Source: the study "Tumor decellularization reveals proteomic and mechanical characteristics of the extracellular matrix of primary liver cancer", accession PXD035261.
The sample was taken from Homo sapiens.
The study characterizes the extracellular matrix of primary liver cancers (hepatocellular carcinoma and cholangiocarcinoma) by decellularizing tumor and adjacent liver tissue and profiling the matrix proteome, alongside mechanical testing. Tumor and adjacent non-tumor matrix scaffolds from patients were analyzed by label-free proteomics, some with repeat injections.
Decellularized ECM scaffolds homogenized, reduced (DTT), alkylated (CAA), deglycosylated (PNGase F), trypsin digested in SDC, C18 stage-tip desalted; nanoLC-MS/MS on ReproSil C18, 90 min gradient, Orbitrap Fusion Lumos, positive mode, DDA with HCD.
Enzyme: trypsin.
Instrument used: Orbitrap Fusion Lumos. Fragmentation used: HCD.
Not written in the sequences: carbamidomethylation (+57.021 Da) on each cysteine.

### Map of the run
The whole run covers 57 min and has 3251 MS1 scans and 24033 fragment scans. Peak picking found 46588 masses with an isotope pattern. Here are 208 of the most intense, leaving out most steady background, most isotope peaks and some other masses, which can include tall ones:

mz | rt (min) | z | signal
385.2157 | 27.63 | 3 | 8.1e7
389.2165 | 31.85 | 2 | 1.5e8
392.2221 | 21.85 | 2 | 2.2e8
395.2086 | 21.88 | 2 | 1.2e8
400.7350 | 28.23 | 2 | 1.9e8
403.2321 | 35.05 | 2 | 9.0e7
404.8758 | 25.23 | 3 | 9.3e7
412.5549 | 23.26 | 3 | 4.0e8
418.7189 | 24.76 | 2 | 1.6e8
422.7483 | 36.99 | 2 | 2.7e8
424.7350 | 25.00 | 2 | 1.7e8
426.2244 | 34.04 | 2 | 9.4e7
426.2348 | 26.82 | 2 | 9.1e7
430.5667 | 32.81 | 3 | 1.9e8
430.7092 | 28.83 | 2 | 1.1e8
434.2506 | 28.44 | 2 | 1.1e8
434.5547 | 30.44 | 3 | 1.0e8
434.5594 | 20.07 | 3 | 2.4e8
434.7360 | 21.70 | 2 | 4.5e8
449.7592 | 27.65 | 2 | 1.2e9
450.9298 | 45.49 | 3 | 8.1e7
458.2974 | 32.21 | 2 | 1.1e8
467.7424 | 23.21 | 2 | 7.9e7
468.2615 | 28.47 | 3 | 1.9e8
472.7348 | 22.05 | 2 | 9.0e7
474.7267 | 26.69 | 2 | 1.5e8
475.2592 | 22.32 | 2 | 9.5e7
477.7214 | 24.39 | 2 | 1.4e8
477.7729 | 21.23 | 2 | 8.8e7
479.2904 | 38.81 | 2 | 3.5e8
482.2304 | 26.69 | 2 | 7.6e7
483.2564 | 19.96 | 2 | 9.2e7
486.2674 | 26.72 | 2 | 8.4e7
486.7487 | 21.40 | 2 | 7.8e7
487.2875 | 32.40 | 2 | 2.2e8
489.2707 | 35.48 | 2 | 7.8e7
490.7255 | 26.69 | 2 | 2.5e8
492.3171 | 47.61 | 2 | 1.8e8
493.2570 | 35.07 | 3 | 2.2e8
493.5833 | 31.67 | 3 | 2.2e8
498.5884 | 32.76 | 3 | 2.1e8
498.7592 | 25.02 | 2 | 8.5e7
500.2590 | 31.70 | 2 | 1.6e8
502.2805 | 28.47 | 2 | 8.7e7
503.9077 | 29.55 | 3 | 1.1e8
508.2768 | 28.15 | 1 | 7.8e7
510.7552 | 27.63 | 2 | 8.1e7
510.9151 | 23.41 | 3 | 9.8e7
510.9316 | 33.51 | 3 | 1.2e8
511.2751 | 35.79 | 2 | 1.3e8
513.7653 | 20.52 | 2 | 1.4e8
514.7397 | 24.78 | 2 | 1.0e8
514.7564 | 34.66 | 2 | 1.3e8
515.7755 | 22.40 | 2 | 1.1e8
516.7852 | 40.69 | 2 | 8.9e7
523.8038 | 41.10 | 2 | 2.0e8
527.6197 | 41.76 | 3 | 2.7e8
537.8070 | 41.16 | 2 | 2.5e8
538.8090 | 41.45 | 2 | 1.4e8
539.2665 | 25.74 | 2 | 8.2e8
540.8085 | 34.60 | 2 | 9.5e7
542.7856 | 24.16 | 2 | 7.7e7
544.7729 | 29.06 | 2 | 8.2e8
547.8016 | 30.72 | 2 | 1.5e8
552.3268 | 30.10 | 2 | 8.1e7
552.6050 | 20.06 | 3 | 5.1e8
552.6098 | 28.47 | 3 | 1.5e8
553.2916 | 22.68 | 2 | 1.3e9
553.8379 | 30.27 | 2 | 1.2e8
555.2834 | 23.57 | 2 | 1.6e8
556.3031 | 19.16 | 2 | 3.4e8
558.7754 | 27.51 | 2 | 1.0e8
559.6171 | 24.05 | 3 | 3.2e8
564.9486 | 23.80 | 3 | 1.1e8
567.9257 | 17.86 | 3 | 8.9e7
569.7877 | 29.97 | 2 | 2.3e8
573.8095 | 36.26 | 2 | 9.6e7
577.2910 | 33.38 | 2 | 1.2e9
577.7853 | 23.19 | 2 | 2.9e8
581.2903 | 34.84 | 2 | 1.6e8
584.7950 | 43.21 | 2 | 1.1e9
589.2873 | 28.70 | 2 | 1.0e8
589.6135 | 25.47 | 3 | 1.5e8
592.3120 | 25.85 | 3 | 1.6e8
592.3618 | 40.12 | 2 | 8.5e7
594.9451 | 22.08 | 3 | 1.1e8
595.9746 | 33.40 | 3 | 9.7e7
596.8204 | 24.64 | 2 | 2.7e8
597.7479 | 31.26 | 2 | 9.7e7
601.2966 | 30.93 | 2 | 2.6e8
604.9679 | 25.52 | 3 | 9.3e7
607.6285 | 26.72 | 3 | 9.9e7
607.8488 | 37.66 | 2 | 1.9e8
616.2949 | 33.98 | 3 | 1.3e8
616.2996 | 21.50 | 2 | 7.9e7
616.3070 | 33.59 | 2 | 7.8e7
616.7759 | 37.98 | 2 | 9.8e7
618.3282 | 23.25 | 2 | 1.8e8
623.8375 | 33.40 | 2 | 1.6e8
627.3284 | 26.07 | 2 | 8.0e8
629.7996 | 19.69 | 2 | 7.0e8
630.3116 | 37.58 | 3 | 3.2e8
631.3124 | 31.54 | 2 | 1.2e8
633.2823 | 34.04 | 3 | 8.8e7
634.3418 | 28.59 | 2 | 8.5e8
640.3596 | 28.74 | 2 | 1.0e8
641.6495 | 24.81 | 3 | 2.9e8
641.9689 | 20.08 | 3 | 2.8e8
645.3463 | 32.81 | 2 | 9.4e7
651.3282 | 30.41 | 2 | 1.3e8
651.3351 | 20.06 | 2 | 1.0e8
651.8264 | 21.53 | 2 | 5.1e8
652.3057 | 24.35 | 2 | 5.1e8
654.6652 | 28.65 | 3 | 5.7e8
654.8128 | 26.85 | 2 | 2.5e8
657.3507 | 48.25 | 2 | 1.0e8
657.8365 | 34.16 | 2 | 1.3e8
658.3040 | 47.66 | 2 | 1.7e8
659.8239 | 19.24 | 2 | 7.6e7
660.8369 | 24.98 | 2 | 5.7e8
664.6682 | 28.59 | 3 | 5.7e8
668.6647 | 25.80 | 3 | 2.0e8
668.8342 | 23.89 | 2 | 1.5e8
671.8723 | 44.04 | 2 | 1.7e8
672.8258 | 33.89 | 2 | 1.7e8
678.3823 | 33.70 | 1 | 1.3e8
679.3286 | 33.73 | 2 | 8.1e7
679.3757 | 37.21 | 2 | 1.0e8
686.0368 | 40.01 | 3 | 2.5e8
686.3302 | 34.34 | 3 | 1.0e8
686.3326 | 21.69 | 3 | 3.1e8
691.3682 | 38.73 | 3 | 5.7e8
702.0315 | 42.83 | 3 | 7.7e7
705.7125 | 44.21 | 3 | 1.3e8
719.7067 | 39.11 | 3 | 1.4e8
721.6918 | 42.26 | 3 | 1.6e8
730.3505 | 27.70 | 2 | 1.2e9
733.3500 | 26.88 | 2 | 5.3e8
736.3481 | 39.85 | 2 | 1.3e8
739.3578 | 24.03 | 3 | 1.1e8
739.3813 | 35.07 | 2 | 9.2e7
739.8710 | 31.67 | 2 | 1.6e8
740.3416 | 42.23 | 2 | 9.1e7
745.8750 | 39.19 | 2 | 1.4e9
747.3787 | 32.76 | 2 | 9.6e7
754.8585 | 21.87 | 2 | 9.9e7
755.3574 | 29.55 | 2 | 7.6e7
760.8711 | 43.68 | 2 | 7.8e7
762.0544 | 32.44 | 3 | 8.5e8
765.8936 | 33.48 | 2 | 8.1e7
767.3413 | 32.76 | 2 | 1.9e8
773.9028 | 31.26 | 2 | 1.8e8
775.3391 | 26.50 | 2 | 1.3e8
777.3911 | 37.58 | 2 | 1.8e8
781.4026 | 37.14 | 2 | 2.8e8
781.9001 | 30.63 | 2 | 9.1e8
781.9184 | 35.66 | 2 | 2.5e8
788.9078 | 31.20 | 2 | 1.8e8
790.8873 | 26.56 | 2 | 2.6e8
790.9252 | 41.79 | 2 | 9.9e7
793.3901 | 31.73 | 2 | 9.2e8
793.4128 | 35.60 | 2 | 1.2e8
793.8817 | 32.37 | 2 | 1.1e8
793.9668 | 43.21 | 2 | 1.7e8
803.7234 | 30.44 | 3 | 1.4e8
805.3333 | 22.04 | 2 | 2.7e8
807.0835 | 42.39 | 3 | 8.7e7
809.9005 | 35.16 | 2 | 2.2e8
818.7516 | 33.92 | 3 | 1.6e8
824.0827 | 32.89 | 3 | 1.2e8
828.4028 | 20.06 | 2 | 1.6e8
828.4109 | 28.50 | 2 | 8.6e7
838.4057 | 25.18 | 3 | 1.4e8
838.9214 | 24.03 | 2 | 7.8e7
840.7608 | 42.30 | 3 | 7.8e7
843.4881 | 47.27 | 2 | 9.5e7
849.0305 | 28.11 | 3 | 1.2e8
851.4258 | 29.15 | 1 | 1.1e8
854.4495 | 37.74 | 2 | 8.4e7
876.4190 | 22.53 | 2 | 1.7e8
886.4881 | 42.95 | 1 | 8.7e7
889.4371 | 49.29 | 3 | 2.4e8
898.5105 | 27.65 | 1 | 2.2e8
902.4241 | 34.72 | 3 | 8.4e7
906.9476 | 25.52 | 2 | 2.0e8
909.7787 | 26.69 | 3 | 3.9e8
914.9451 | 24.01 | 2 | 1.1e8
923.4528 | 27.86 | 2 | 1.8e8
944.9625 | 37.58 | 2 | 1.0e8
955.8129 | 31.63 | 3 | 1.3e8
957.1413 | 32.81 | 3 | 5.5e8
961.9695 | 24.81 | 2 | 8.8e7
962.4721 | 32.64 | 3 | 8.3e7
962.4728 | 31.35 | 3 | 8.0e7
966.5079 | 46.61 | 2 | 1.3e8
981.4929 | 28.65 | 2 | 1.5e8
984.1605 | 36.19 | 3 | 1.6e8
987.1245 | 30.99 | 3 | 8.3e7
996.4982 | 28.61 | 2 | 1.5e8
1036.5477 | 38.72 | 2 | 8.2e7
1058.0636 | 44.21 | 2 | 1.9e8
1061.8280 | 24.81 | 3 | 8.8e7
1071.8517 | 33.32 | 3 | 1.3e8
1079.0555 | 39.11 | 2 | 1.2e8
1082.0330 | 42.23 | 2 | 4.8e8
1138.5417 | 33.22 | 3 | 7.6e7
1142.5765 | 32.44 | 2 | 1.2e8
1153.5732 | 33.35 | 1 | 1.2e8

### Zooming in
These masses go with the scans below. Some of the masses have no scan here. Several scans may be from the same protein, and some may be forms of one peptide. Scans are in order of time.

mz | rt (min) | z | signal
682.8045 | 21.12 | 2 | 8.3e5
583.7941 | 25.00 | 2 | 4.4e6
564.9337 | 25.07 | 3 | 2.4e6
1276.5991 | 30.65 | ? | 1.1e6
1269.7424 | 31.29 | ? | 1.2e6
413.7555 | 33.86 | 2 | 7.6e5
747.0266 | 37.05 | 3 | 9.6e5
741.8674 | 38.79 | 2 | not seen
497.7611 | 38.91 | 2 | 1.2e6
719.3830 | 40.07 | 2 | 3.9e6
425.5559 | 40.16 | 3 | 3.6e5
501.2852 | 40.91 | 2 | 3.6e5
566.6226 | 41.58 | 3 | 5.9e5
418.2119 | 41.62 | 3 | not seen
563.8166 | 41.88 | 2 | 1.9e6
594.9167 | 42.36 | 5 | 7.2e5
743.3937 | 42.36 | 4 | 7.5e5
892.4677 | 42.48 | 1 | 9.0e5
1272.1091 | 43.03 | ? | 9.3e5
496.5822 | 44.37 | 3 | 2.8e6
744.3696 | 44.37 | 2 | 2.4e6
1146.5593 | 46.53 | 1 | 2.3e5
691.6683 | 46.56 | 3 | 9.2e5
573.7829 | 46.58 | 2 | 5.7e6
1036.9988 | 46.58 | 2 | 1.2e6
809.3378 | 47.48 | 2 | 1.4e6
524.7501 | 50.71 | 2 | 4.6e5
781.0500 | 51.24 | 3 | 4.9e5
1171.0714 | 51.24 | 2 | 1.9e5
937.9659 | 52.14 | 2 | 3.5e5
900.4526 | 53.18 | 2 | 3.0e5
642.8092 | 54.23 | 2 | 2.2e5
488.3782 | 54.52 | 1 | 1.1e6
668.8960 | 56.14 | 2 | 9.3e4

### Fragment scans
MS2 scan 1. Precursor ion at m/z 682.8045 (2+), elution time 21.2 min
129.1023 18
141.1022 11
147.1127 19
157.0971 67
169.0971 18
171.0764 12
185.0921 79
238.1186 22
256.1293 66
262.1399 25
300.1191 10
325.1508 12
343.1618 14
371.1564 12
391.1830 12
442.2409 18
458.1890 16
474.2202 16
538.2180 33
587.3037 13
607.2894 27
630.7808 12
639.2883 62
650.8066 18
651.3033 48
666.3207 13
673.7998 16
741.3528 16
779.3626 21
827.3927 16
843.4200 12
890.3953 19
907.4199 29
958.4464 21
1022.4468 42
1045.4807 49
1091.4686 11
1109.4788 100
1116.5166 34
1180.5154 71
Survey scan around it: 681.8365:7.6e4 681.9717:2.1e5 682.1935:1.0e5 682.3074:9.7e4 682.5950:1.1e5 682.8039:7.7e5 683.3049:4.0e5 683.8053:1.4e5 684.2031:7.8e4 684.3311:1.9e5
Best match: SPASDQQLM[Oxidation]EDK
How sure: 99%
Protein: All-trans-retinol dehydrogenase [NAD(+)] ADH4 (ADH4, P08319)
Fragment ions: 1109.48 -> y9, 185.09 -> b2, 1180.52 -> y10, 157.10 -> a2, 256.13 -> b3, 639.29 -> y11^2, 1045.48 -> y9-CH4SO, 651.30 -> y5, 1022.45 -> y8, 1116.52 -> y10-CH4SO, 538.22 -> y4, 907.42 -> y7, 607.29 -> y11-CH4SO^2, 262.14 -> y2, 238.12 -> b3-H2O, 779.36 -> y6, 958.45 -> y8-CH4SO, 147.11 -> y1, 890.40 -> y7-NH3, 129.10 -> y1-H2O, 650.81 -> p-CH4SO^2, 169.10 -> int PA, 458.19 -> b5, 673.80 -> p-H2O^2, 827.39 -> b8, 474.22 -> y4-CH4SO, 343.16 -> b4, 587.30 -> y5-CH4SO, 325.15 -> b4-H2O, 843.42 -> y7-CH4SO, 371.16 -> int PASD, 630.78 -> y11-NH3^2, 391.18 -> y3, 141.10 -> int PA-CO, 1091.47 -> y9-H2O

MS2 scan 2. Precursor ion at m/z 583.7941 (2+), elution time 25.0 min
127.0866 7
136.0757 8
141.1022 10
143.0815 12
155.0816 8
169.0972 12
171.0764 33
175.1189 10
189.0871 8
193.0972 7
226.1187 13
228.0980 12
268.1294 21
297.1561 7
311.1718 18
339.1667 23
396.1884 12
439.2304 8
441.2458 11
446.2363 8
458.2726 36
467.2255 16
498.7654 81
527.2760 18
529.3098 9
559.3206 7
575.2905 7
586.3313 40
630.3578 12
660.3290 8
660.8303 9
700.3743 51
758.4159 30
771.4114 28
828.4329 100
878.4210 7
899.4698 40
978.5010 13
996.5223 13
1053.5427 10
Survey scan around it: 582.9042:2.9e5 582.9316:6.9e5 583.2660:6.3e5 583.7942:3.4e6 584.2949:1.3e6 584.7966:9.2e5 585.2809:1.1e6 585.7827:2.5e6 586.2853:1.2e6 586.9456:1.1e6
Best match: STGYGAAINNAK
How sure: 90%
Protein: All-trans-retinol dehydrogenase [NAD(+)] ADH4 (ADH4, P08319)
Fragment ions: 171.08 -> b2-H2O, 758.42 -> y8, 978.50 -> y10, 228.10 -> b3-H2O, 630.36 -> y6, 189.09 -> b2, 446.24 -> y4, 136.08 -> immonium Y, 559.32 -> y5

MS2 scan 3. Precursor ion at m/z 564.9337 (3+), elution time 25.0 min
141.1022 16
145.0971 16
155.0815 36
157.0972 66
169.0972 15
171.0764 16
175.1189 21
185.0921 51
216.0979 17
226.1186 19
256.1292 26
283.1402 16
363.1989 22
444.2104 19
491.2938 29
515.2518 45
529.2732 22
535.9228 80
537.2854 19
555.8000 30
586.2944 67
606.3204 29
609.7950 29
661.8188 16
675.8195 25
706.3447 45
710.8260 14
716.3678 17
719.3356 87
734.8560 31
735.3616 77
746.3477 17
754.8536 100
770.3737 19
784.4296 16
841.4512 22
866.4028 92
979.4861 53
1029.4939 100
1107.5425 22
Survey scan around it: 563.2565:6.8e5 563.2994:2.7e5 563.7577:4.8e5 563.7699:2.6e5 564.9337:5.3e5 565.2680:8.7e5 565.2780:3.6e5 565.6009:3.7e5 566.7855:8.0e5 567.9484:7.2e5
Compared with scan 1, this peptide measures about 328.18 Da heavier. Recurring here: scan 1's b2 and b3. Shifted by that mass: that scan's y4 to 866.40 (y7 here), y5 to 979.49 (y8 here), y6 to 1107.54 (y9 here).
Best match: SPASDQQLMEDKTSR
How sure: 99%
Protein: All-trans-retinol dehydrogenase [NAD(+)] ADH4 (ADH4, P08319)
Fragment ions: 754.85 -> y13^2, 866.40 -> y7, 719.34 -> y12^2, 535.92 -> y14^3, 735.36 -> y6, 157.10 -> a2, 979.49 -> y8, 185.09 -> b2, 606.32 -> y5, 609.80 -> y10-NH3^2, 491.29 -> y4, 256.13 -> b3, 675.82 -> y11^2, 1107.54 -> y9, 363.20 -> y3, 175.12 -> y1, 746.35 -> y13-NH3^2, 141.10 -> int PA-CO, 169.10 -> int PA, 710.83 -> y12-NH3^2

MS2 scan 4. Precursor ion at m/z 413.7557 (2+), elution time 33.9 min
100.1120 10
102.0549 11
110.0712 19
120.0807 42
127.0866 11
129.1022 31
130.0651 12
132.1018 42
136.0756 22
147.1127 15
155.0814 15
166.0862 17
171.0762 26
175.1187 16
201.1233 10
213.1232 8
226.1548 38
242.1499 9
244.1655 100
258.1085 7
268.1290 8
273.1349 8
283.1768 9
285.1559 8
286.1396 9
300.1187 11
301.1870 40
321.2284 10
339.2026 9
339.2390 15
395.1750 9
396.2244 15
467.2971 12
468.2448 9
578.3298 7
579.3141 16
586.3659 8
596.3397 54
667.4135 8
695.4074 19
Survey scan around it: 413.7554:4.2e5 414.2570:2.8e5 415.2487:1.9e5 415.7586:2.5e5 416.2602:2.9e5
Best match: KPIQEVL
How sure: 50%
Other candidates: KPIQEVI (50%)
I/L variants: identical fragment masses.
Protein: All-trans-retinol dehydrogenase [NAD(+)] ADH4 (ADH4, P08319) (or a close relative)
Fragment ions (best match): 596.34 -> b5, 132.10 -> y1, 226.15 -> b2, 695.41 -> b6, 579.31 -> b5-NH3, 339.24 -> b3, 467.30 -> b4, 102.05 -> immonium E, 321.23 -> b3-H2O, 339.20 -> b6-H2O^2, 468.24 -> int PIQE, 667.41 -> a6, 578.33 -> b5-H2O

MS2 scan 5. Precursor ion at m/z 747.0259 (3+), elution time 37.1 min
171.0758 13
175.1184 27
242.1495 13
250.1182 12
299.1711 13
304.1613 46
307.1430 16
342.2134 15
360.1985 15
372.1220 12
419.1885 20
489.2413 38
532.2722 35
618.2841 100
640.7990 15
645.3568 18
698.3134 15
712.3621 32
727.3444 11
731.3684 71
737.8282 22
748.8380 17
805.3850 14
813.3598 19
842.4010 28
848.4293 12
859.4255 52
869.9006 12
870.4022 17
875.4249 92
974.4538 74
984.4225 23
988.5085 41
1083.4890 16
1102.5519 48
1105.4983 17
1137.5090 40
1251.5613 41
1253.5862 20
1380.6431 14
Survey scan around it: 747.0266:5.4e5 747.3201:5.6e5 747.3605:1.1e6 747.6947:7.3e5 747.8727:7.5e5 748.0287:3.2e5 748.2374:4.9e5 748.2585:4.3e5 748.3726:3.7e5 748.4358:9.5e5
Best match: KVNPDTGYINYDQLEENAR
How sure: 99%
Protein: Serine hydroxymethyltransferase, cytosolic (SHMT1, P34896)
Fragment ions: 618.28 -> y5, 875.42 -> b8, 974.45 -> y8, 731.37 -> y6, 859.43 -> y7, 1102.55 -> b10, 1251.56 -> y10, 988.51 -> b9, 1137.51 -> y9, 489.24 -> y4, 712.36 -> b7, 842.40 -> y7-NH3, 175.12 -> y1, 342.21 -> b3, 360.20 -> y3, 1380.64 -> b12, 242.15 -> int QL

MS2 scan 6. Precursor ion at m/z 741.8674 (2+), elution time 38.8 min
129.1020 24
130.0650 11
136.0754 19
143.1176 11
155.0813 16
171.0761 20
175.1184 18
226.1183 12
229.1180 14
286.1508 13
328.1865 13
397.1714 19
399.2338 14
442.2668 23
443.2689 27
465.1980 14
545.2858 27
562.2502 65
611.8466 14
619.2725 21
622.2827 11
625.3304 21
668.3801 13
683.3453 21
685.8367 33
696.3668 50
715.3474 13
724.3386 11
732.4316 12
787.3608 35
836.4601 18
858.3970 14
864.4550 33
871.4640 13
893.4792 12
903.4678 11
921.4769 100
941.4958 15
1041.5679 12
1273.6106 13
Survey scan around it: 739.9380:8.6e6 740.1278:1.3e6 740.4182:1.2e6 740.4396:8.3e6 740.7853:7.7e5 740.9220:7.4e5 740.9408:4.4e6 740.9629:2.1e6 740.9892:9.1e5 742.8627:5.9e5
Best match: ERIPEAPAGPPSDF
How sure: 99%
Protein: Talin-1 (TLN1, Q9Y490)
Fragment ions: 921.48 -> b9, 562.25 -> y5, 696.37 -> b6, 787.36 -> y8, 864.46 -> b8, 619.27 -> y6, 625.33 -> b5, 397.17 -> int PPSD, 836.46 -> a8, 155.08 -> int GP, 465.20 -> y4, 858.40 -> y9, 399.23 -> b3, 286.15 -> b2, 893.48 -> a9, 226.12 -> int PAG, 903.47 -> b9-H2O

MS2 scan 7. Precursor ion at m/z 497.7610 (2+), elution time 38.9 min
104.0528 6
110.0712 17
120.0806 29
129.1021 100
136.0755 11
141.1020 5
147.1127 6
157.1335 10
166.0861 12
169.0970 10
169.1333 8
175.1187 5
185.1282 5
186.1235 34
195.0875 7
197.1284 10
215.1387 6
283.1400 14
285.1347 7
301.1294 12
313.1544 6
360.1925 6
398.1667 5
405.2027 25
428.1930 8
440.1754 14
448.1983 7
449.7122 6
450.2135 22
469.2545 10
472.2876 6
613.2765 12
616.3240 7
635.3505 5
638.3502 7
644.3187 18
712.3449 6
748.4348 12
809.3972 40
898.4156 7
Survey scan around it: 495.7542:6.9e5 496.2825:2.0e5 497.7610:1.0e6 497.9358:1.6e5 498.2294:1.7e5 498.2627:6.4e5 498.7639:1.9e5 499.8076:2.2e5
Best match: GKPVYHFF
How sure: 99%
Protein: All-trans-retinol dehydrogenase [NAD(+)] ADH4 (ADH4, P08319)
Fragment ions: 809.40 -> y6, 186.12 -> b2, 120.08 -> immonium F, 405.20 -> y6^2, 450.21 -> y3, 644.32 -> int PVYHF, 110.07 -> immonium H, 166.09 -> y1, 301.13 -> int YH, 613.28 -> y4, 136.08 -> immonium Y, 469.25 -> y7^2, 169.10 -> b2-NH3, 197.13 -> int PV, 169.13 -> int PV-CO, 448.20 -> int YHF, 285.13 -> int HF, 360.19 -> int PVY, 712.34 -> y5, 313.15 -> y2

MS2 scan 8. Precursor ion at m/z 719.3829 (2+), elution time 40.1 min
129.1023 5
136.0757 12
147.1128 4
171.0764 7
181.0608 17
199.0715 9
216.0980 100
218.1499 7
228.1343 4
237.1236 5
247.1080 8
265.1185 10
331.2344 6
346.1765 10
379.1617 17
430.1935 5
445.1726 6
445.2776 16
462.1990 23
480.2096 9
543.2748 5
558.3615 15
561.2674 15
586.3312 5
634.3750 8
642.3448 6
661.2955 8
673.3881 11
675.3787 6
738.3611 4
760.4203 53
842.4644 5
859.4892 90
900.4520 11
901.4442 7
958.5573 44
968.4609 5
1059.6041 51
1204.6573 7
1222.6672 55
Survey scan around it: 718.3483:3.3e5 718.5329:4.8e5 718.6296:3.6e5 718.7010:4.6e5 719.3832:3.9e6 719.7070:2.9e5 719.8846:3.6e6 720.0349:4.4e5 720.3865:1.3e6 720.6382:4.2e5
Best match: SQYTVVSDINLAK
How sure: 99%
Protein: All-trans-retinol dehydrogenase [NAD(+)] ADH4 (ADH4, P08319)
Fragment ions: 216.10 -> b2, 859.49 -> y8, 1222.67 -> y11, 760.42 -> y7, 1059.60 -> y10, 958.56 -> y9, 462.20 -> b4-H2O, 379.16 -> b3, 445.28 -> y4, 558.36 -> y5, 561.27 -> b5-H2O, 136.08 -> immonium Y, 673.39 -> y6, 265.12 -> int YT, 199.07 -> b2-NH3, 480.21 -> b4, 247.11 -> int YT-H2O, 218.15 -> y2, 1204.66 -> y11-H2O, 331.23 -> y3, 430.19 -> int SDIN, 129.10 -> y1-H2O, 842.46 -> y8-NH3, 237.12 -> int YT-CO, 228.13 -> int IN, 147.11 -> y1

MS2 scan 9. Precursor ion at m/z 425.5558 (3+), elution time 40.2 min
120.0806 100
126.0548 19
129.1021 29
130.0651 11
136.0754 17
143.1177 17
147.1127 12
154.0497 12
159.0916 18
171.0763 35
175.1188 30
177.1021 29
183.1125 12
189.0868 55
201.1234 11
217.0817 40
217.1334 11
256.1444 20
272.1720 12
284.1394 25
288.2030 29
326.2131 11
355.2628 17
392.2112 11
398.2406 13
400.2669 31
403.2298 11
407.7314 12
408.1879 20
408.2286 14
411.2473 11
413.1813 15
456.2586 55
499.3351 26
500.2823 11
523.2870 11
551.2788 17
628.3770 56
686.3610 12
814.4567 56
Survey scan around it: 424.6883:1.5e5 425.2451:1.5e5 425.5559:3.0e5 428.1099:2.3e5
Best match: SEFPWEVPRK
How sure: 99%
Protein: S-adenosylmethionine synthase isoform type-1 (MAT1A, Q00266)
Fragment ions: 120.08 -> immonium F, 628.38 -> y5, 814.46 -> y6, 189.09 -> a2, 456.26 -> y7^2, 217.08 -> b2, 400.27 -> y3, 129.10 -> y1-H2O, 499.34 -> y4, 284.14 -> int PW, 256.14 -> int PW-CO, 159.09 -> immonium W, 413.18 -> int PWE, 147.11 -> y1, 407.73 -> y6^2

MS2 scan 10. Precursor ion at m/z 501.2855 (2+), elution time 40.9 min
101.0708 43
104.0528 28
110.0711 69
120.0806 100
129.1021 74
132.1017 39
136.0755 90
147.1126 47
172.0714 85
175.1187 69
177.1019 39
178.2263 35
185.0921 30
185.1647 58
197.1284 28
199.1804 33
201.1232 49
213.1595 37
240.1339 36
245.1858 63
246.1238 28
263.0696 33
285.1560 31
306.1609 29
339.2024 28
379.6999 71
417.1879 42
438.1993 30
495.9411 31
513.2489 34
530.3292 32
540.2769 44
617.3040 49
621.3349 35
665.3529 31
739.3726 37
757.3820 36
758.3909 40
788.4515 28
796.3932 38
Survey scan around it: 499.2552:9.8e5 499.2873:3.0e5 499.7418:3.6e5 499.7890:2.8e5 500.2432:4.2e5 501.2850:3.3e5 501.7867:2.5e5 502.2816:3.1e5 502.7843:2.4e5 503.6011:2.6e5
Best match: QVAASTAQLL
How sure: 55%
Protein: Talin-1 (TLN1, Q9Y490) (or a close relative), if the peptide is right
Fragment ions: 245.19 -> y2, 540.28 -> b6-H2O, 101.07 -> a1, 132.10 -> y1, 739.37 -> b8-H2O, 757.38 -> b8

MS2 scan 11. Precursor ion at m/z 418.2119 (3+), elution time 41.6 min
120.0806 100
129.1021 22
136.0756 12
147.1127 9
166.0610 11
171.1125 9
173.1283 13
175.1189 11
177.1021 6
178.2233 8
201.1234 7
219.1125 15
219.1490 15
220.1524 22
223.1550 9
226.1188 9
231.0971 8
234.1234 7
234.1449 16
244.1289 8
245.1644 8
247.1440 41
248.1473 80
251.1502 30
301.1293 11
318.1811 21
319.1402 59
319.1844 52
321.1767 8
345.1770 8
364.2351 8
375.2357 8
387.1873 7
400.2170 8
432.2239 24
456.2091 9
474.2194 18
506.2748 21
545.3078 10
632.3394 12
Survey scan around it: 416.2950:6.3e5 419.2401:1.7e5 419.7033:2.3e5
Best match: DKTEFSIIHY
How sure: 99%
Protein: Myosin-11 (MYH11, P35749)
Fragment ions: 120.08 -> immonium F, 319.14 -> y2, 432.22 -> y3, 474.22 -> b4, 136.08 -> immonium Y, 632.34 -> y5, 301.13 -> y2-H2O, 545.31 -> y4, 226.12 -> b2-H2O, 456.21 -> b4-H2O, 364.24 -> int IIH, 244.13 -> b2, 345.18 -> b3

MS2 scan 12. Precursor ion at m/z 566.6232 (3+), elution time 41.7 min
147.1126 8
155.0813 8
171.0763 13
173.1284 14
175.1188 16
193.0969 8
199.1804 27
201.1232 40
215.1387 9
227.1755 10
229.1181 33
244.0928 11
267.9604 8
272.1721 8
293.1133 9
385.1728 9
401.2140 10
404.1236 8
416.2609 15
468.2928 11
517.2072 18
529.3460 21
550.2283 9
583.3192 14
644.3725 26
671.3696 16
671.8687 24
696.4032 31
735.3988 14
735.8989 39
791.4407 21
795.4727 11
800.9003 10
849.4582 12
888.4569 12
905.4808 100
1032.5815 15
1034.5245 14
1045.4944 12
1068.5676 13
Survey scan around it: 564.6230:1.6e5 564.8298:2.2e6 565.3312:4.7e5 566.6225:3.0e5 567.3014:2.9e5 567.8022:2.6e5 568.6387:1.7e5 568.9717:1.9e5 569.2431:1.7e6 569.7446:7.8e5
Best match: ICDQISDAVLDAHLK
How sure: 90%
Protein: S-adenosylmethionine synthase isoform type-1 (MAT1A, Q00266)
Fragment ions: 696.40 -> y6, 517.21 -> b4, 583.32 -> y5, 1068.57 -> y10, 468.29 -> y4, 795.47 -> y7, 147.11 -> y1

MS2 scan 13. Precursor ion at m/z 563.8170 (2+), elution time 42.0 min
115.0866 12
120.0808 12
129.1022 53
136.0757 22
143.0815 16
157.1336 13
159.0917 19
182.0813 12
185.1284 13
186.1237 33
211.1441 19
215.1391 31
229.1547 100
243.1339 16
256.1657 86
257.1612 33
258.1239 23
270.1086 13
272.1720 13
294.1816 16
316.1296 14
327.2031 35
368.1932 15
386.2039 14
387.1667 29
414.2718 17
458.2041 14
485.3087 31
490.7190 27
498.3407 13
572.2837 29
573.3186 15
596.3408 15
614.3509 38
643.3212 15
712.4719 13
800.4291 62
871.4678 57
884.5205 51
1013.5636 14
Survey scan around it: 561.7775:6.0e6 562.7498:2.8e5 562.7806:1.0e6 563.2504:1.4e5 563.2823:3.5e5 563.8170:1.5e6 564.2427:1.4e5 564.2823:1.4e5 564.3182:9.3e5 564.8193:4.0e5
Best match: AAIAWEAGKPL
How sure: 99%
Protein: All-trans-retinol dehydrogenase [NAD(+)] ADH4 (ADH4, P08319)
Fragment ions: 229.15 -> y2, 256.17 -> b3, 800.43 -> y7, 871.47 -> y8, 614.35 -> y6, 327.20 -> b4, 186.12 -> int GK, 257.16 -> int AGK, 485.31 -> y5, 387.17 -> int AWE, 258.12 -> int AW, 159.09 -> immonium W, 211.14 -> y2-H2O, 414.27 -> y4, 143.08 -> b2, 596.34 -> y6-H2O, 386.20 -> int EAGK, 458.20 -> int AWEA, 316.13 -> int WE, 185.13 -> int AI, 157.13 -> int AI-CO, 115.09 -> a2

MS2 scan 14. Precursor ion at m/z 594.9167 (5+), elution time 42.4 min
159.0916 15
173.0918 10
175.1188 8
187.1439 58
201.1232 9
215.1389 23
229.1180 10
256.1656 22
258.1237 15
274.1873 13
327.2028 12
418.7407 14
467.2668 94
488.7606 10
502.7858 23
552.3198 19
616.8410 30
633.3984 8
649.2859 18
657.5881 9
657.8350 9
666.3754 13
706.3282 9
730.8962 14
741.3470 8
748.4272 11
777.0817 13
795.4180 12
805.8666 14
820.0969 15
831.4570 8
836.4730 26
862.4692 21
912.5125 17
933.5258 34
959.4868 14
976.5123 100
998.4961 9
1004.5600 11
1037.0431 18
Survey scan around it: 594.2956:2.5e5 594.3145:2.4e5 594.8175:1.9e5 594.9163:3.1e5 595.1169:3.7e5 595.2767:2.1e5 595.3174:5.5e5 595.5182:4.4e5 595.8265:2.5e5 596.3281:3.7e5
Best match: AAIAWEAGKPLCIEEVEVAPPKAHEVR
How sure: 99%
Protein: All-trans-retinol dehydrogenase [NAD(+)] ADH4 (ADH4, P08319)
Fragment ions: 467.27 -> y8^2, 933.53 -> y8, 616.84 -> y11^2, 836.47 -> y7, 502.79 -> y9^2, 256.17 -> b3, 552.32 -> y10^2, 1037.04 -> y18^2, 159.09 -> immonium W, 820.10 -> y22^3, 258.12 -> int AW, 418.74 -> y7^2, 730.90 -> y13^2, 777.08 -> y21^3, 274.19 -> y2, 666.38 -> y12^2, 795.42 -> y14^2, 327.20 -> b4, 1004.56 -> y9, 229.12 -> int EV, 201.12 -> int EV-CO, 175.12 -> y1

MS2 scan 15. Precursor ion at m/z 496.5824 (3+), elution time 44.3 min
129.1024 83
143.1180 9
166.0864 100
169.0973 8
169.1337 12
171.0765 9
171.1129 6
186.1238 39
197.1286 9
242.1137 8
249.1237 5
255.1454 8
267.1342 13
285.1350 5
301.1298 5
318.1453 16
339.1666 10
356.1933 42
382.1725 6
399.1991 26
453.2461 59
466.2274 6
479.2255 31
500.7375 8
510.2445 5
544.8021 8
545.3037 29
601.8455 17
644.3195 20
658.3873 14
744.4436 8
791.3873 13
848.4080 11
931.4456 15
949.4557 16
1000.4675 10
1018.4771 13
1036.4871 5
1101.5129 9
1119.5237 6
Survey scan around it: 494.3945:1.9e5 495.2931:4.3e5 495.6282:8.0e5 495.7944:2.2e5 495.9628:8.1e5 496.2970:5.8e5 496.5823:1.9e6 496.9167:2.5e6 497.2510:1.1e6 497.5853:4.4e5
Best match: GKPVYHFFGTSTF
How sure: 85%
Protein: All-trans-retinol dehydrogenase [NAD(+)] ADH4 (ADH4, P08319)
Fragment ions: 166.09 -> y1, 186.12 -> b2, 545.30 -> b5, 644.32 -> int PVYHF, 267.13 -> y2, 791.39 -> int PVYHFF, 169.10 -> b2-NH3, 249.12 -> y2-H2O

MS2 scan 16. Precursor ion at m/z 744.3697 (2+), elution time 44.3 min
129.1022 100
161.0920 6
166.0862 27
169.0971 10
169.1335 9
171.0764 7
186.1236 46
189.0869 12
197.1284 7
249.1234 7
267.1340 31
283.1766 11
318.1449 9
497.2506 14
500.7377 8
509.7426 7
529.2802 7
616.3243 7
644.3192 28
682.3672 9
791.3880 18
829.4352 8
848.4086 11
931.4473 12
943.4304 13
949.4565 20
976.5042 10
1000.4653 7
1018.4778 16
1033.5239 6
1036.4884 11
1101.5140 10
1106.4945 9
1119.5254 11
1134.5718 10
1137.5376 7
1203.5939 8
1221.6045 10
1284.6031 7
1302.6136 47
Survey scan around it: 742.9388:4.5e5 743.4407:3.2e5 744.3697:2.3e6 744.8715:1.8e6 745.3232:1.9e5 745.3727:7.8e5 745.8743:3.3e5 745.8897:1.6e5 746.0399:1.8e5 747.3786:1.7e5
Same neutral mass as scan 15, at another charge and at about the same time. Shared peaks include scan 15's b2, y1 and y2.
Best match: GKPVYHFFGTSTF
How sure: 99%
Protein: All-trans-retinol dehydrogenase [NAD(+)] ADH4 (ADH4, P08319)
Fragment ions: 1302.61 -> y11, 186.12 -> b2, 267.13 -> y2, 644.32 -> int PVYHF, 166.09 -> y1, 791.39 -> int PVYHFF, 497.25 -> int PVYH, 943.43 -> y8, 189.09 -> int TS, 283.18 -> b3, 1134.57 -> b10, 976.50 -> b8, 169.10 -> b2-NH3, 1221.60 -> b11, 682.37 -> b6, 1106.49 -> y9, 169.13 -> int PV-CO, 829.44 -> b7, 1203.59 -> b11-H2O, 1284.60 -> y11-H2O, 171.08 -> int TS-H2O, 197.13 -> int PV, 249.12 -> y2-H2O, 161.09 -> int TS-CO, 1033.52 -> b9

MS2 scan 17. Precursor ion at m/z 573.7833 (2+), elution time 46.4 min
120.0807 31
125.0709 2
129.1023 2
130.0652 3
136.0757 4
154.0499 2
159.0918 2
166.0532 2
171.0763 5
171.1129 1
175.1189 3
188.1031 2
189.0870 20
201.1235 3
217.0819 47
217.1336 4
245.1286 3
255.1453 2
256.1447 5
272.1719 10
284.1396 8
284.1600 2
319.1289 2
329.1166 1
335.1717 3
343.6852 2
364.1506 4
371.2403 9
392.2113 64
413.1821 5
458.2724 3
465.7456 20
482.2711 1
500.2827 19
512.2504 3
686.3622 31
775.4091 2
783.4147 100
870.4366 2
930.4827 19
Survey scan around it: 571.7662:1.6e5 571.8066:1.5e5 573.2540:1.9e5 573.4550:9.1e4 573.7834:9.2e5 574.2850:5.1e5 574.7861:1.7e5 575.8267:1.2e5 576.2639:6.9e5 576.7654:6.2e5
Relative to scan 9, this peptide measures about 128.09 Da lighter. Recurring here: scan 9's b2. Shifted by that mass, divided by the ion's charge: that scan's y3 to 272.17 (y2 here), y4 to 371.24 (y3 here), y5 to 500.28 (y4 here), y6 to 686.36 (y5 here), y6^2 to 343.69 (y5^2 here).
Best match: SEFPWEVPR
How sure: 99%
Protein: S-adenosylmethionine synthase isoform type-1 (MAT1A, Q00266)
Fragment ions: 783.41 -> y6, 392.21 -> y6^2, 217.08 -> b2, 120.08 -> immonium F, 686.36 -> y5, 189.09 -> a2, 465.75 -> y7^2, 930.48 -> y7, 500.28 -> y4, 272.17 -> y2, 371.24 -> y3, 284.14 -> int PW, 256.14 -> int PW-CO, 413.18 -> int PWE, 364.15 -> b3, 217.13 -> int FP-CO, 335.17 -> y5-NH3^2, 175.12 -> y1, 512.25 -> int PWEV, 245.13 -> int FP, 255.15 -> y2-NH3, 159.09 -> immonium W, 343.69 -> y5^2, 482.27 -> y4-H2O

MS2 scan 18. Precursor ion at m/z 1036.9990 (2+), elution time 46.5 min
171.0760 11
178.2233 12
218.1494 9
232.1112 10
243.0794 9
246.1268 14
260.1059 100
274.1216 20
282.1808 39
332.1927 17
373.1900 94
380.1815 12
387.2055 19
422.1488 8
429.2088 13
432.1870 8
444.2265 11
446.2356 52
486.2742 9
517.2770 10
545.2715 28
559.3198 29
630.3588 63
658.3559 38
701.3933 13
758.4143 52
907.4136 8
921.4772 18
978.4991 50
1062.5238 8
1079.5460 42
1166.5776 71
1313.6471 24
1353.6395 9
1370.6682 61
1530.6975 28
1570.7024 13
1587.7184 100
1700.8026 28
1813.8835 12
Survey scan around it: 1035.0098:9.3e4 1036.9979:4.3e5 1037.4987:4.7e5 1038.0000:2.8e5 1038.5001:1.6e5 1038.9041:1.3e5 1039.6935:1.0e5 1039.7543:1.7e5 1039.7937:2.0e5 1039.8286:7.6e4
Relative to scan 2, the neutral mass is about 906.41 Da heavier. The peaks in common include that scan's y4, y5, y6, y8 and y10.
Best match: VCLLGCGFSTGYGAAINNAK
How sure: 99%
Protein: All-trans-retinol dehydrogenase [NAD(+)] ADH4 (ADH4, P08319)
Fragment ions: 260.11 -> b2, 1587.72 -> y16, 373.19 -> b3, 1166.58 -> y12, 630.36 -> y6, 1370.67 -> y14, 446.24 -> y4, 758.41 -> y8, 978.50 -> y10, 1079.55 -> y11, 559.32 -> y5, 1700.80 -> y17, 1530.70 -> y15, 1313.65 -> y13, 274.12 -> int CL, 387.21 -> int CLL, 921.48 -> y9, 332.19 -> y3, 246.13 -> int CL-CO, 429.21 -> y4-NH3, 1570.70 -> y16-NH3, 701.39 -> y7, 1813.88 -> y18, 444.23 -> int CLLG, 232.11 -> a2, 1353.64 -> y14-NH3, 218.15 -> y2, 486.27 -> b4, 422.15 -> int GCGF, 907.41 -> b8, 1062.52 -> y11-NH3

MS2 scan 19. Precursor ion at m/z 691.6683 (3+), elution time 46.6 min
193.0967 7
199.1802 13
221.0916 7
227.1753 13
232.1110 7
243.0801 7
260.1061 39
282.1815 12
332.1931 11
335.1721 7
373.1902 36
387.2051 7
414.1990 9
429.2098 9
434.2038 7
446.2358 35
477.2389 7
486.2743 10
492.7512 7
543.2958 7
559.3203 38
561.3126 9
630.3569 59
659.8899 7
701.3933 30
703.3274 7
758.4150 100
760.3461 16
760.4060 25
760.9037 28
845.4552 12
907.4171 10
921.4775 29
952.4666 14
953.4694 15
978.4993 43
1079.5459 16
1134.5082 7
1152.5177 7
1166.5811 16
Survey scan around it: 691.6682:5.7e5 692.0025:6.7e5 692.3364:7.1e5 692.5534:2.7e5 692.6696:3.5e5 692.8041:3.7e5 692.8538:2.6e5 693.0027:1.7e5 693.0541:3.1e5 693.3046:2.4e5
Same neutral mass as scan 18, at another charge and at about the same time. The peaks in common include scan 18's y5, y6, y7, y8, y9, y10, y11 and y12.
Best match: VCLLGCGFSTGYGAAINNAK
How sure: 99%
Protein: All-trans-retinol dehydrogenase [NAD(+)] ADH4 (ADH4, P08319)
Fragment ions: 758.42 -> y8, 630.36 -> y6, 978.50 -> y10, 260.11 -> b2, 559.32 -> y5, 373.19 -> b3, 446.24 -> y4, 701.39 -> y7, 921.48 -> y9, 1079.55 -> y11, 760.35 -> b7, 1166.58 -> y12, 199.18 -> int LL-CO, 227.18 -> int LL, 332.19 -> y3, 907.42 -> b8, 486.27 -> b4, 429.21 -> y4-NH3, 193.10 -> int GY-CO, 703.33 -> b6, 543.30 -> b5, 1152.52 -> b11, 221.09 -> int GY, 387.21 -> int CLL, 1134.51 -> b11-H2O, 232.11 -> a2

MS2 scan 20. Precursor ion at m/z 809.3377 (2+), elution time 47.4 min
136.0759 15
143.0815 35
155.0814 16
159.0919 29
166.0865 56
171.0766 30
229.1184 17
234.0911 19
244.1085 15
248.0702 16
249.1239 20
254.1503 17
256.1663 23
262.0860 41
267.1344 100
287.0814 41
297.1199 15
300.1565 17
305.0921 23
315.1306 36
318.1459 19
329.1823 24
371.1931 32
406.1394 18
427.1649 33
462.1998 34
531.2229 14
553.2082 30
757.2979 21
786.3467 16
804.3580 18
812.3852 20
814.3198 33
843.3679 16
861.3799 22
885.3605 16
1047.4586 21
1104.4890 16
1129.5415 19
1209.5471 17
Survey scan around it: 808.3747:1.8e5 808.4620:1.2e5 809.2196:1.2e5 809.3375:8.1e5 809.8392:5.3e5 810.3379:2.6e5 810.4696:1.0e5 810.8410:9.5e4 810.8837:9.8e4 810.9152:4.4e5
Best match: AALDCTTAGWGSCTF
How sure: 99%
Protein: All-trans-retinol dehydrogenase [NAD(+)] ADH4 (ADH4, P08319)
Fragment ions: 267.13 -> y2, 166.09 -> y1, 287.08 -> int GSC-H2O, 262.09 -> int CT, 143.08 -> b2, 427.16 -> y3, 814.32 -> y7, 371.19 -> b4, 553.21 -> y5-H2O, 159.09 -> immonium W, 305.09 -> int GSC, 256.17 -> b3, 861.38 -> b9, 1047.46 -> b10, 757.30 -> y6, 249.12 -> y2-H2O, 234.09 -> int CT-CO, 406.14 -> int GSCT, 804.36 -> b8, 300.16 -> int ALD, 229.12 -> int LD, 1104.49 -> b11, 248.07 -> int SC, 786.35 -> b8-H2O, 885.36 -> y8, 843.37 -> b9-H2O, 244.11 -> int GW, 531.22 -> b5

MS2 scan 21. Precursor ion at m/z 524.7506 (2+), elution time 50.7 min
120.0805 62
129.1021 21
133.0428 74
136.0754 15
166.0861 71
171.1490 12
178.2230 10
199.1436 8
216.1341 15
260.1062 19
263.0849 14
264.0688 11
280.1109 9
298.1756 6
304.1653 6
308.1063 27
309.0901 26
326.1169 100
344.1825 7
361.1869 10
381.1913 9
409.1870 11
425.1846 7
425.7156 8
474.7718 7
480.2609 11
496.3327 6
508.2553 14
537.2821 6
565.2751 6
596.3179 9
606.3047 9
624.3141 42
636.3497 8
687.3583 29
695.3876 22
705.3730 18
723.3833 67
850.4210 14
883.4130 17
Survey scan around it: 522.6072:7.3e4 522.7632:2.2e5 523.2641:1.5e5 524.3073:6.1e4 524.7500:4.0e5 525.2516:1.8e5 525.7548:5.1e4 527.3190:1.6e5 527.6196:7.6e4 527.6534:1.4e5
Best match: SKGFGFVCF
How sure: 98%
Protein: Polyadenylate-binding protein 1 (PABPC1, P11940) (or a close relative)
Fragment ions: 326.12 -> y2, 133.04 -> immonium C(cam), 166.09 -> y1, 723.38 -> b7, 120.08 -> immonium F, 624.31 -> b6, 308.11 -> y2-H2O, 695.39 -> a7, 260.11 -> int VC, 705.37 -> b7-H2O, 883.41 -> b8, 216.13 -> b2, 409.19 -> int GFGF, 606.30 -> b6-H2O, 596.32 -> a6, 425.18 -> y3, 304.17 -> int GFV

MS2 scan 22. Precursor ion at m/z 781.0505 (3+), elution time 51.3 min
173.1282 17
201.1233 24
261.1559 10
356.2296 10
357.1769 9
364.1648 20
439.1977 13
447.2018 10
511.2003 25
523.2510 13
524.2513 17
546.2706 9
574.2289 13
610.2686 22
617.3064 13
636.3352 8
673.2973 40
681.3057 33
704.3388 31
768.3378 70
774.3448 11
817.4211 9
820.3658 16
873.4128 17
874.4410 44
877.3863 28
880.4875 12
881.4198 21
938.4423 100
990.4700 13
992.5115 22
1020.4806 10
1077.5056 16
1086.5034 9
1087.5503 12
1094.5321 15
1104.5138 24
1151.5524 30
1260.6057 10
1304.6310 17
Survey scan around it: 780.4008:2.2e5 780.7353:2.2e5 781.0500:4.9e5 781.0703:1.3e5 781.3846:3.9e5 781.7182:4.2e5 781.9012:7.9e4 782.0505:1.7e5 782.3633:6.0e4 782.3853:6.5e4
Best match: VTPGSTCAVFGLGGVGLSAVM[Oxidation]GCK
How sure: 99%
Protein: All-trans-retinol dehydrogenase [NAD(+)] ADH4 (ADH4, P08319) (or a close relative)
Fragment ions: 938.44 -> y9, 768.34 -> y7, 874.44 -> y9-CH4SO, 681.31 -> y6, 704.34 -> y7-CH4SO, 1151.55 -> y12, 511.20 -> y4, 201.12 -> b2, 610.27 -> y5, 881.42 -> y8, 364.16 -> y3, 1304.63 -> b14, 173.13 -> a2, 873.41 -> b9, 1077.51 -> b11, 1094.53 -> y11, 574.23 -> int PGSTCA, 617.31 -> y6-CH4SO, 1087.55 -> y12-CH4SO, 774.34 -> b8, 1020.48 -> b10, 447.20 -> y4-CH4SO, 817.42 -> y8-CH4SO, 546.27 -> y5-CH4SO

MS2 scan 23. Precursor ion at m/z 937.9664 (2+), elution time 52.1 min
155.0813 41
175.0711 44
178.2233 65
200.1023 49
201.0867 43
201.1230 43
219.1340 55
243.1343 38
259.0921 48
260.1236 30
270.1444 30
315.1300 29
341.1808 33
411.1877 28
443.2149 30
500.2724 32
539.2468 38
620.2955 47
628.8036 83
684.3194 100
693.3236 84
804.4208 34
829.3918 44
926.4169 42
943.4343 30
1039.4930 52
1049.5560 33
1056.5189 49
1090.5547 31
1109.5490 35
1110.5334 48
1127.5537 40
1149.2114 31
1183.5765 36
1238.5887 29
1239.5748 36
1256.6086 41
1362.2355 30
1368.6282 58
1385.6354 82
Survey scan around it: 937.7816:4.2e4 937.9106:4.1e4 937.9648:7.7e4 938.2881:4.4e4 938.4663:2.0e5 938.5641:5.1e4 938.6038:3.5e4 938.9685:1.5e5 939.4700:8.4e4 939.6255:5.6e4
Best match: QADLEKEELAEELASSL
How sure: 99%
Protein: Myosin-11 (MYH11, P35749)
Fragment ions: 684.32 -> b12-H2O^2, 693.32 -> b12^2, 628.80 -> b11^2, 1385.64 -> b12, 1368.63 -> b12-NH3, 219.13 -> y2, 1039.49 -> b9-NH3, 200.10 -> b2, 1056.52 -> b9, 259.09 -> int EE, 1110.53 -> b10-NH3, 620.30 -> b11-NH3^2, 175.07 -> int SS, 201.09 -> int AE, 201.12 -> y2-H2O, 926.42 -> b8-NH3, 1256.61 -> b11, 1127.55 -> b10, 539.25 -> b5-H2O, 243.13 -> int LE, 1239.57 -> b11-NH3, 1109.55 -> b10-H2O, 500.27 -> int LEKE, 443.21 -> int EELA, 943.43 -> b8, 1238.59 -> b11-H2O, 315.13 -> b3, 411.19 -> b4-NH3

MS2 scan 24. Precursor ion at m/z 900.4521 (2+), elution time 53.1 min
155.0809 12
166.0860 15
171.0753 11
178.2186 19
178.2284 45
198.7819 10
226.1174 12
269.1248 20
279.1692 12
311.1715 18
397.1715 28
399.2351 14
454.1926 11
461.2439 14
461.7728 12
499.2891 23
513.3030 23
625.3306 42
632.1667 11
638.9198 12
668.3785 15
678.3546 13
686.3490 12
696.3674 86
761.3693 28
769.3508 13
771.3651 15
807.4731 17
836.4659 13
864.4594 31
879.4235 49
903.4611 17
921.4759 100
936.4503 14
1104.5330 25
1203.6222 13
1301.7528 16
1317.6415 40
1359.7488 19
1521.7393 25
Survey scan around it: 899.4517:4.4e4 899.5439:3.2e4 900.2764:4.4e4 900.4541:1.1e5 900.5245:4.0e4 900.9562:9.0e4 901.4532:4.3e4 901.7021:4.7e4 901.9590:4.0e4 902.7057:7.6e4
Compared with scan 6, this peptide measures about 317.17 Da heavier. Recurring here: that scan's b3, b5, b6, b8 and b9. Shifted by that mass: scan 6's y5 to 879.42 (y8 here), y6 to 936.45 (y9 here), y8 to 1104.53 (y11 here).
Best match: ERIPEAPAGPPSDFGLF
How sure: 99%
Protein: Talin-1 (TLN1, Q9Y490)
Fragment ions: 921.48 -> b9, 696.37 -> b6, 879.42 -> y8, 625.33 -> b5, 1317.64 -> b13, 864.46 -> b8, 761.37 -> b15^2, 397.17 -> int PPSD, 1104.53 -> y11, 1521.74 -> b15, 269.12 -> b2-NH3, 903.46 -> b9-H2O, 166.09 -> y1, 461.24 -> b9^2, 936.45 -> y9, 399.24 -> b3, 836.47 -> a8, 678.35 -> b6-H2O, 279.17 -> y2, 226.12 -> int PAG, 155.08 -> int GP

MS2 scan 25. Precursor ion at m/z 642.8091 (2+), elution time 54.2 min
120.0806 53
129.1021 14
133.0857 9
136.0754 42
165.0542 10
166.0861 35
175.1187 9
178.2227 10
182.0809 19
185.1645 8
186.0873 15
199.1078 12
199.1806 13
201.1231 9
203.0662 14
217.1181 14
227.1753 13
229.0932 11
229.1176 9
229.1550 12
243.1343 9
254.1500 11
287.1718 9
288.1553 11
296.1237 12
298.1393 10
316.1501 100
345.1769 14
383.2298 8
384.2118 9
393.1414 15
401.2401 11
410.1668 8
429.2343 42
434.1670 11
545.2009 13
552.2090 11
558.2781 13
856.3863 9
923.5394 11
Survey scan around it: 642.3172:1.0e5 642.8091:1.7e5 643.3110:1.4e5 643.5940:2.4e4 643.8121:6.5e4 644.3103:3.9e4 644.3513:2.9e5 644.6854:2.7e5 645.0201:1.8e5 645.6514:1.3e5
Best match: SDLLLEGFNNY
How sure: 99%
Protein: Myosin-11 (MYH11, P35749) (or a close relative)
Fragment ions: 316.15 -> b3, 120.08 -> immonium F, 136.08 -> immonium Y, 429.23 -> b4, 182.08 -> y1, 393.14 -> y3-NH3, 203.07 -> b2, 199.18 -> int LL-CO, 227.18 -> int LL, 296.12 -> y2, 229.09 -> int NN, 401.24 -> a4, 288.16 -> a3, 298.14 -> b3-H2O, 856.39 -> y7, 243.13 -> int LE, 201.12 -> int DL-CO, 229.12 -> int DL, 410.17 -> y3

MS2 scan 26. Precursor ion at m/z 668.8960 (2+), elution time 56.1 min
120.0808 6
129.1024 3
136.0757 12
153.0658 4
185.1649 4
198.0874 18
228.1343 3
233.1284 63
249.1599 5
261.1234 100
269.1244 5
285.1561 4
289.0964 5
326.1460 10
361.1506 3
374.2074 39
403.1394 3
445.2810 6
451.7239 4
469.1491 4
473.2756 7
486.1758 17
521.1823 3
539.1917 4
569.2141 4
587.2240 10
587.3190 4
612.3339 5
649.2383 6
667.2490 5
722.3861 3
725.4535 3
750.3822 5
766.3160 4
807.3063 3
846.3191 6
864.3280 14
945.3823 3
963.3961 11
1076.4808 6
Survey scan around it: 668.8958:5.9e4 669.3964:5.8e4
Best match: AVAEQIPLLVQGV
How sure: 40%
Protein: Talin-1 (TLN1, Q9Y490), if the peptide is right
Fragment ions: 612.33 -> b6, 285.16 -> y3-H2O, 725.45 -> y7

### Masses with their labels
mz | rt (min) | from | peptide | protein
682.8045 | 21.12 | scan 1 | SPASDQQLM[Oxidation]EDK | ADH4
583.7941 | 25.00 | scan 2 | STGYGAAINNAK | ADH4
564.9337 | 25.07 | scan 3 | SPASDQQLMEDKTSR | ADH4
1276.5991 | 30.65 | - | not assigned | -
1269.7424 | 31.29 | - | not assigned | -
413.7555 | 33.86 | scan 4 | KPIQEVL (I or L uncertain) | ADH4 (or a close relative)
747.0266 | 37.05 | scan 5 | KVNPDTGYINYDQLEENAR | SHMT1
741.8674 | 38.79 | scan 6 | ERIPEAPAGPPSDF | TLN1
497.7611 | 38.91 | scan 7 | GKPVYHFF | ADH4
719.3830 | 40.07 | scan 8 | SQYTVVSDINLAK | ADH4
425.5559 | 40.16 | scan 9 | SEFPWEVPRK | MAT1A
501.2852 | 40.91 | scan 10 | QVAASTAQLL (uncertain) | TLN1 (or a close relative), if the peptide is right
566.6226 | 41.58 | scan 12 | ICDQISDAVLDAHLK | MAT1A
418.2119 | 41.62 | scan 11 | DKTEFSIIHY | MYH11
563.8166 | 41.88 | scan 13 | AAIAWEAGKPL | ADH4
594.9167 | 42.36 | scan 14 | AAIAWEAGKPLCIEEVEVAPPKAHEVR | ADH4
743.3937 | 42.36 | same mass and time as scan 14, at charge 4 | AAIAWEAGKPLCIEEVEVAPPKAHEVR | ADH4
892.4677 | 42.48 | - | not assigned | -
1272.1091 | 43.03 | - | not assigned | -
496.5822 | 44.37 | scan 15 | GKPVYHFFGTSTF | ADH4
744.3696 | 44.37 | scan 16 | GKPVYHFFGTSTF | ADH4
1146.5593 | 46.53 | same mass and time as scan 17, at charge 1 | SEFPWEVPR | MAT1A
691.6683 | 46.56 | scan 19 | VCLLGCGFSTGYGAAINNAK | ADH4
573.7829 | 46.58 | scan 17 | SEFPWEVPR | MAT1A
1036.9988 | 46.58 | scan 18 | VCLLGCGFSTGYGAAINNAK | ADH4
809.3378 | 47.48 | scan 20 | AALDCTTAGWGSCTF | ADH4
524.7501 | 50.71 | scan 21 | SKGFGFVCF | PABPC1 (or a close relative)
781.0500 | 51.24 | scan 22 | VTPGSTCAVFGLGGVGLSAVM[Oxidation]GCK | ADH4 (or a close relative)
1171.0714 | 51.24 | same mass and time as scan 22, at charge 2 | VTPGSTCAVFGLGGVGLSAVM[Oxidation]GCK | ADH4 (or a close relative)
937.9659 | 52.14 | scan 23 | QADLEKEELAEELASSL | MYH11
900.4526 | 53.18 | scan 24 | ERIPEAPAGPPSDFGLF | TLN1
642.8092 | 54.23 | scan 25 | SDLLLEGFNNY | MYH11 (or a close relative)
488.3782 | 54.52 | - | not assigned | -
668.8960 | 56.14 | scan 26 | AVAEQIPLLVQGV (only a guess) | TLN1, if the peptide is right

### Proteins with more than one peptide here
- Scans 1, 2, 3, 4, 7, 8, 13, 14, 15, 16, 18, 19, 20 and 22: 12 peptides of All-trans-retinol dehydrogenase [NAD(+)] ADH4 (ADH4, P08319). These scans cover residues 12-38, 121-135, 140-165, 175-218, 254-260 and 283-297 of its 380 residues. 2 of the peptides could also come from a close relative.
- Scans 6 and 24: 2 peptides of Talin-1 (TLN1, Q9Y490). These scans cover residues 34-50 of its 2541 residues. Scans 10 and 26 may belong here too.
- Scans 9, 12 and 17: 3 peptides of S-adenosylmethionine synthase isoform type-1 (MAT1A, Q00266). These scans cover residues 33-47 and 383-392 of its 395 residues.
- Scans 11, 23 and 25: 3 peptides of Myosin-11 (MYH11, P35749). These scans cover residues 297-307, 571-580 and 1705-1721 of its 1972 residues. 1 of the peptides could also come from a close relative.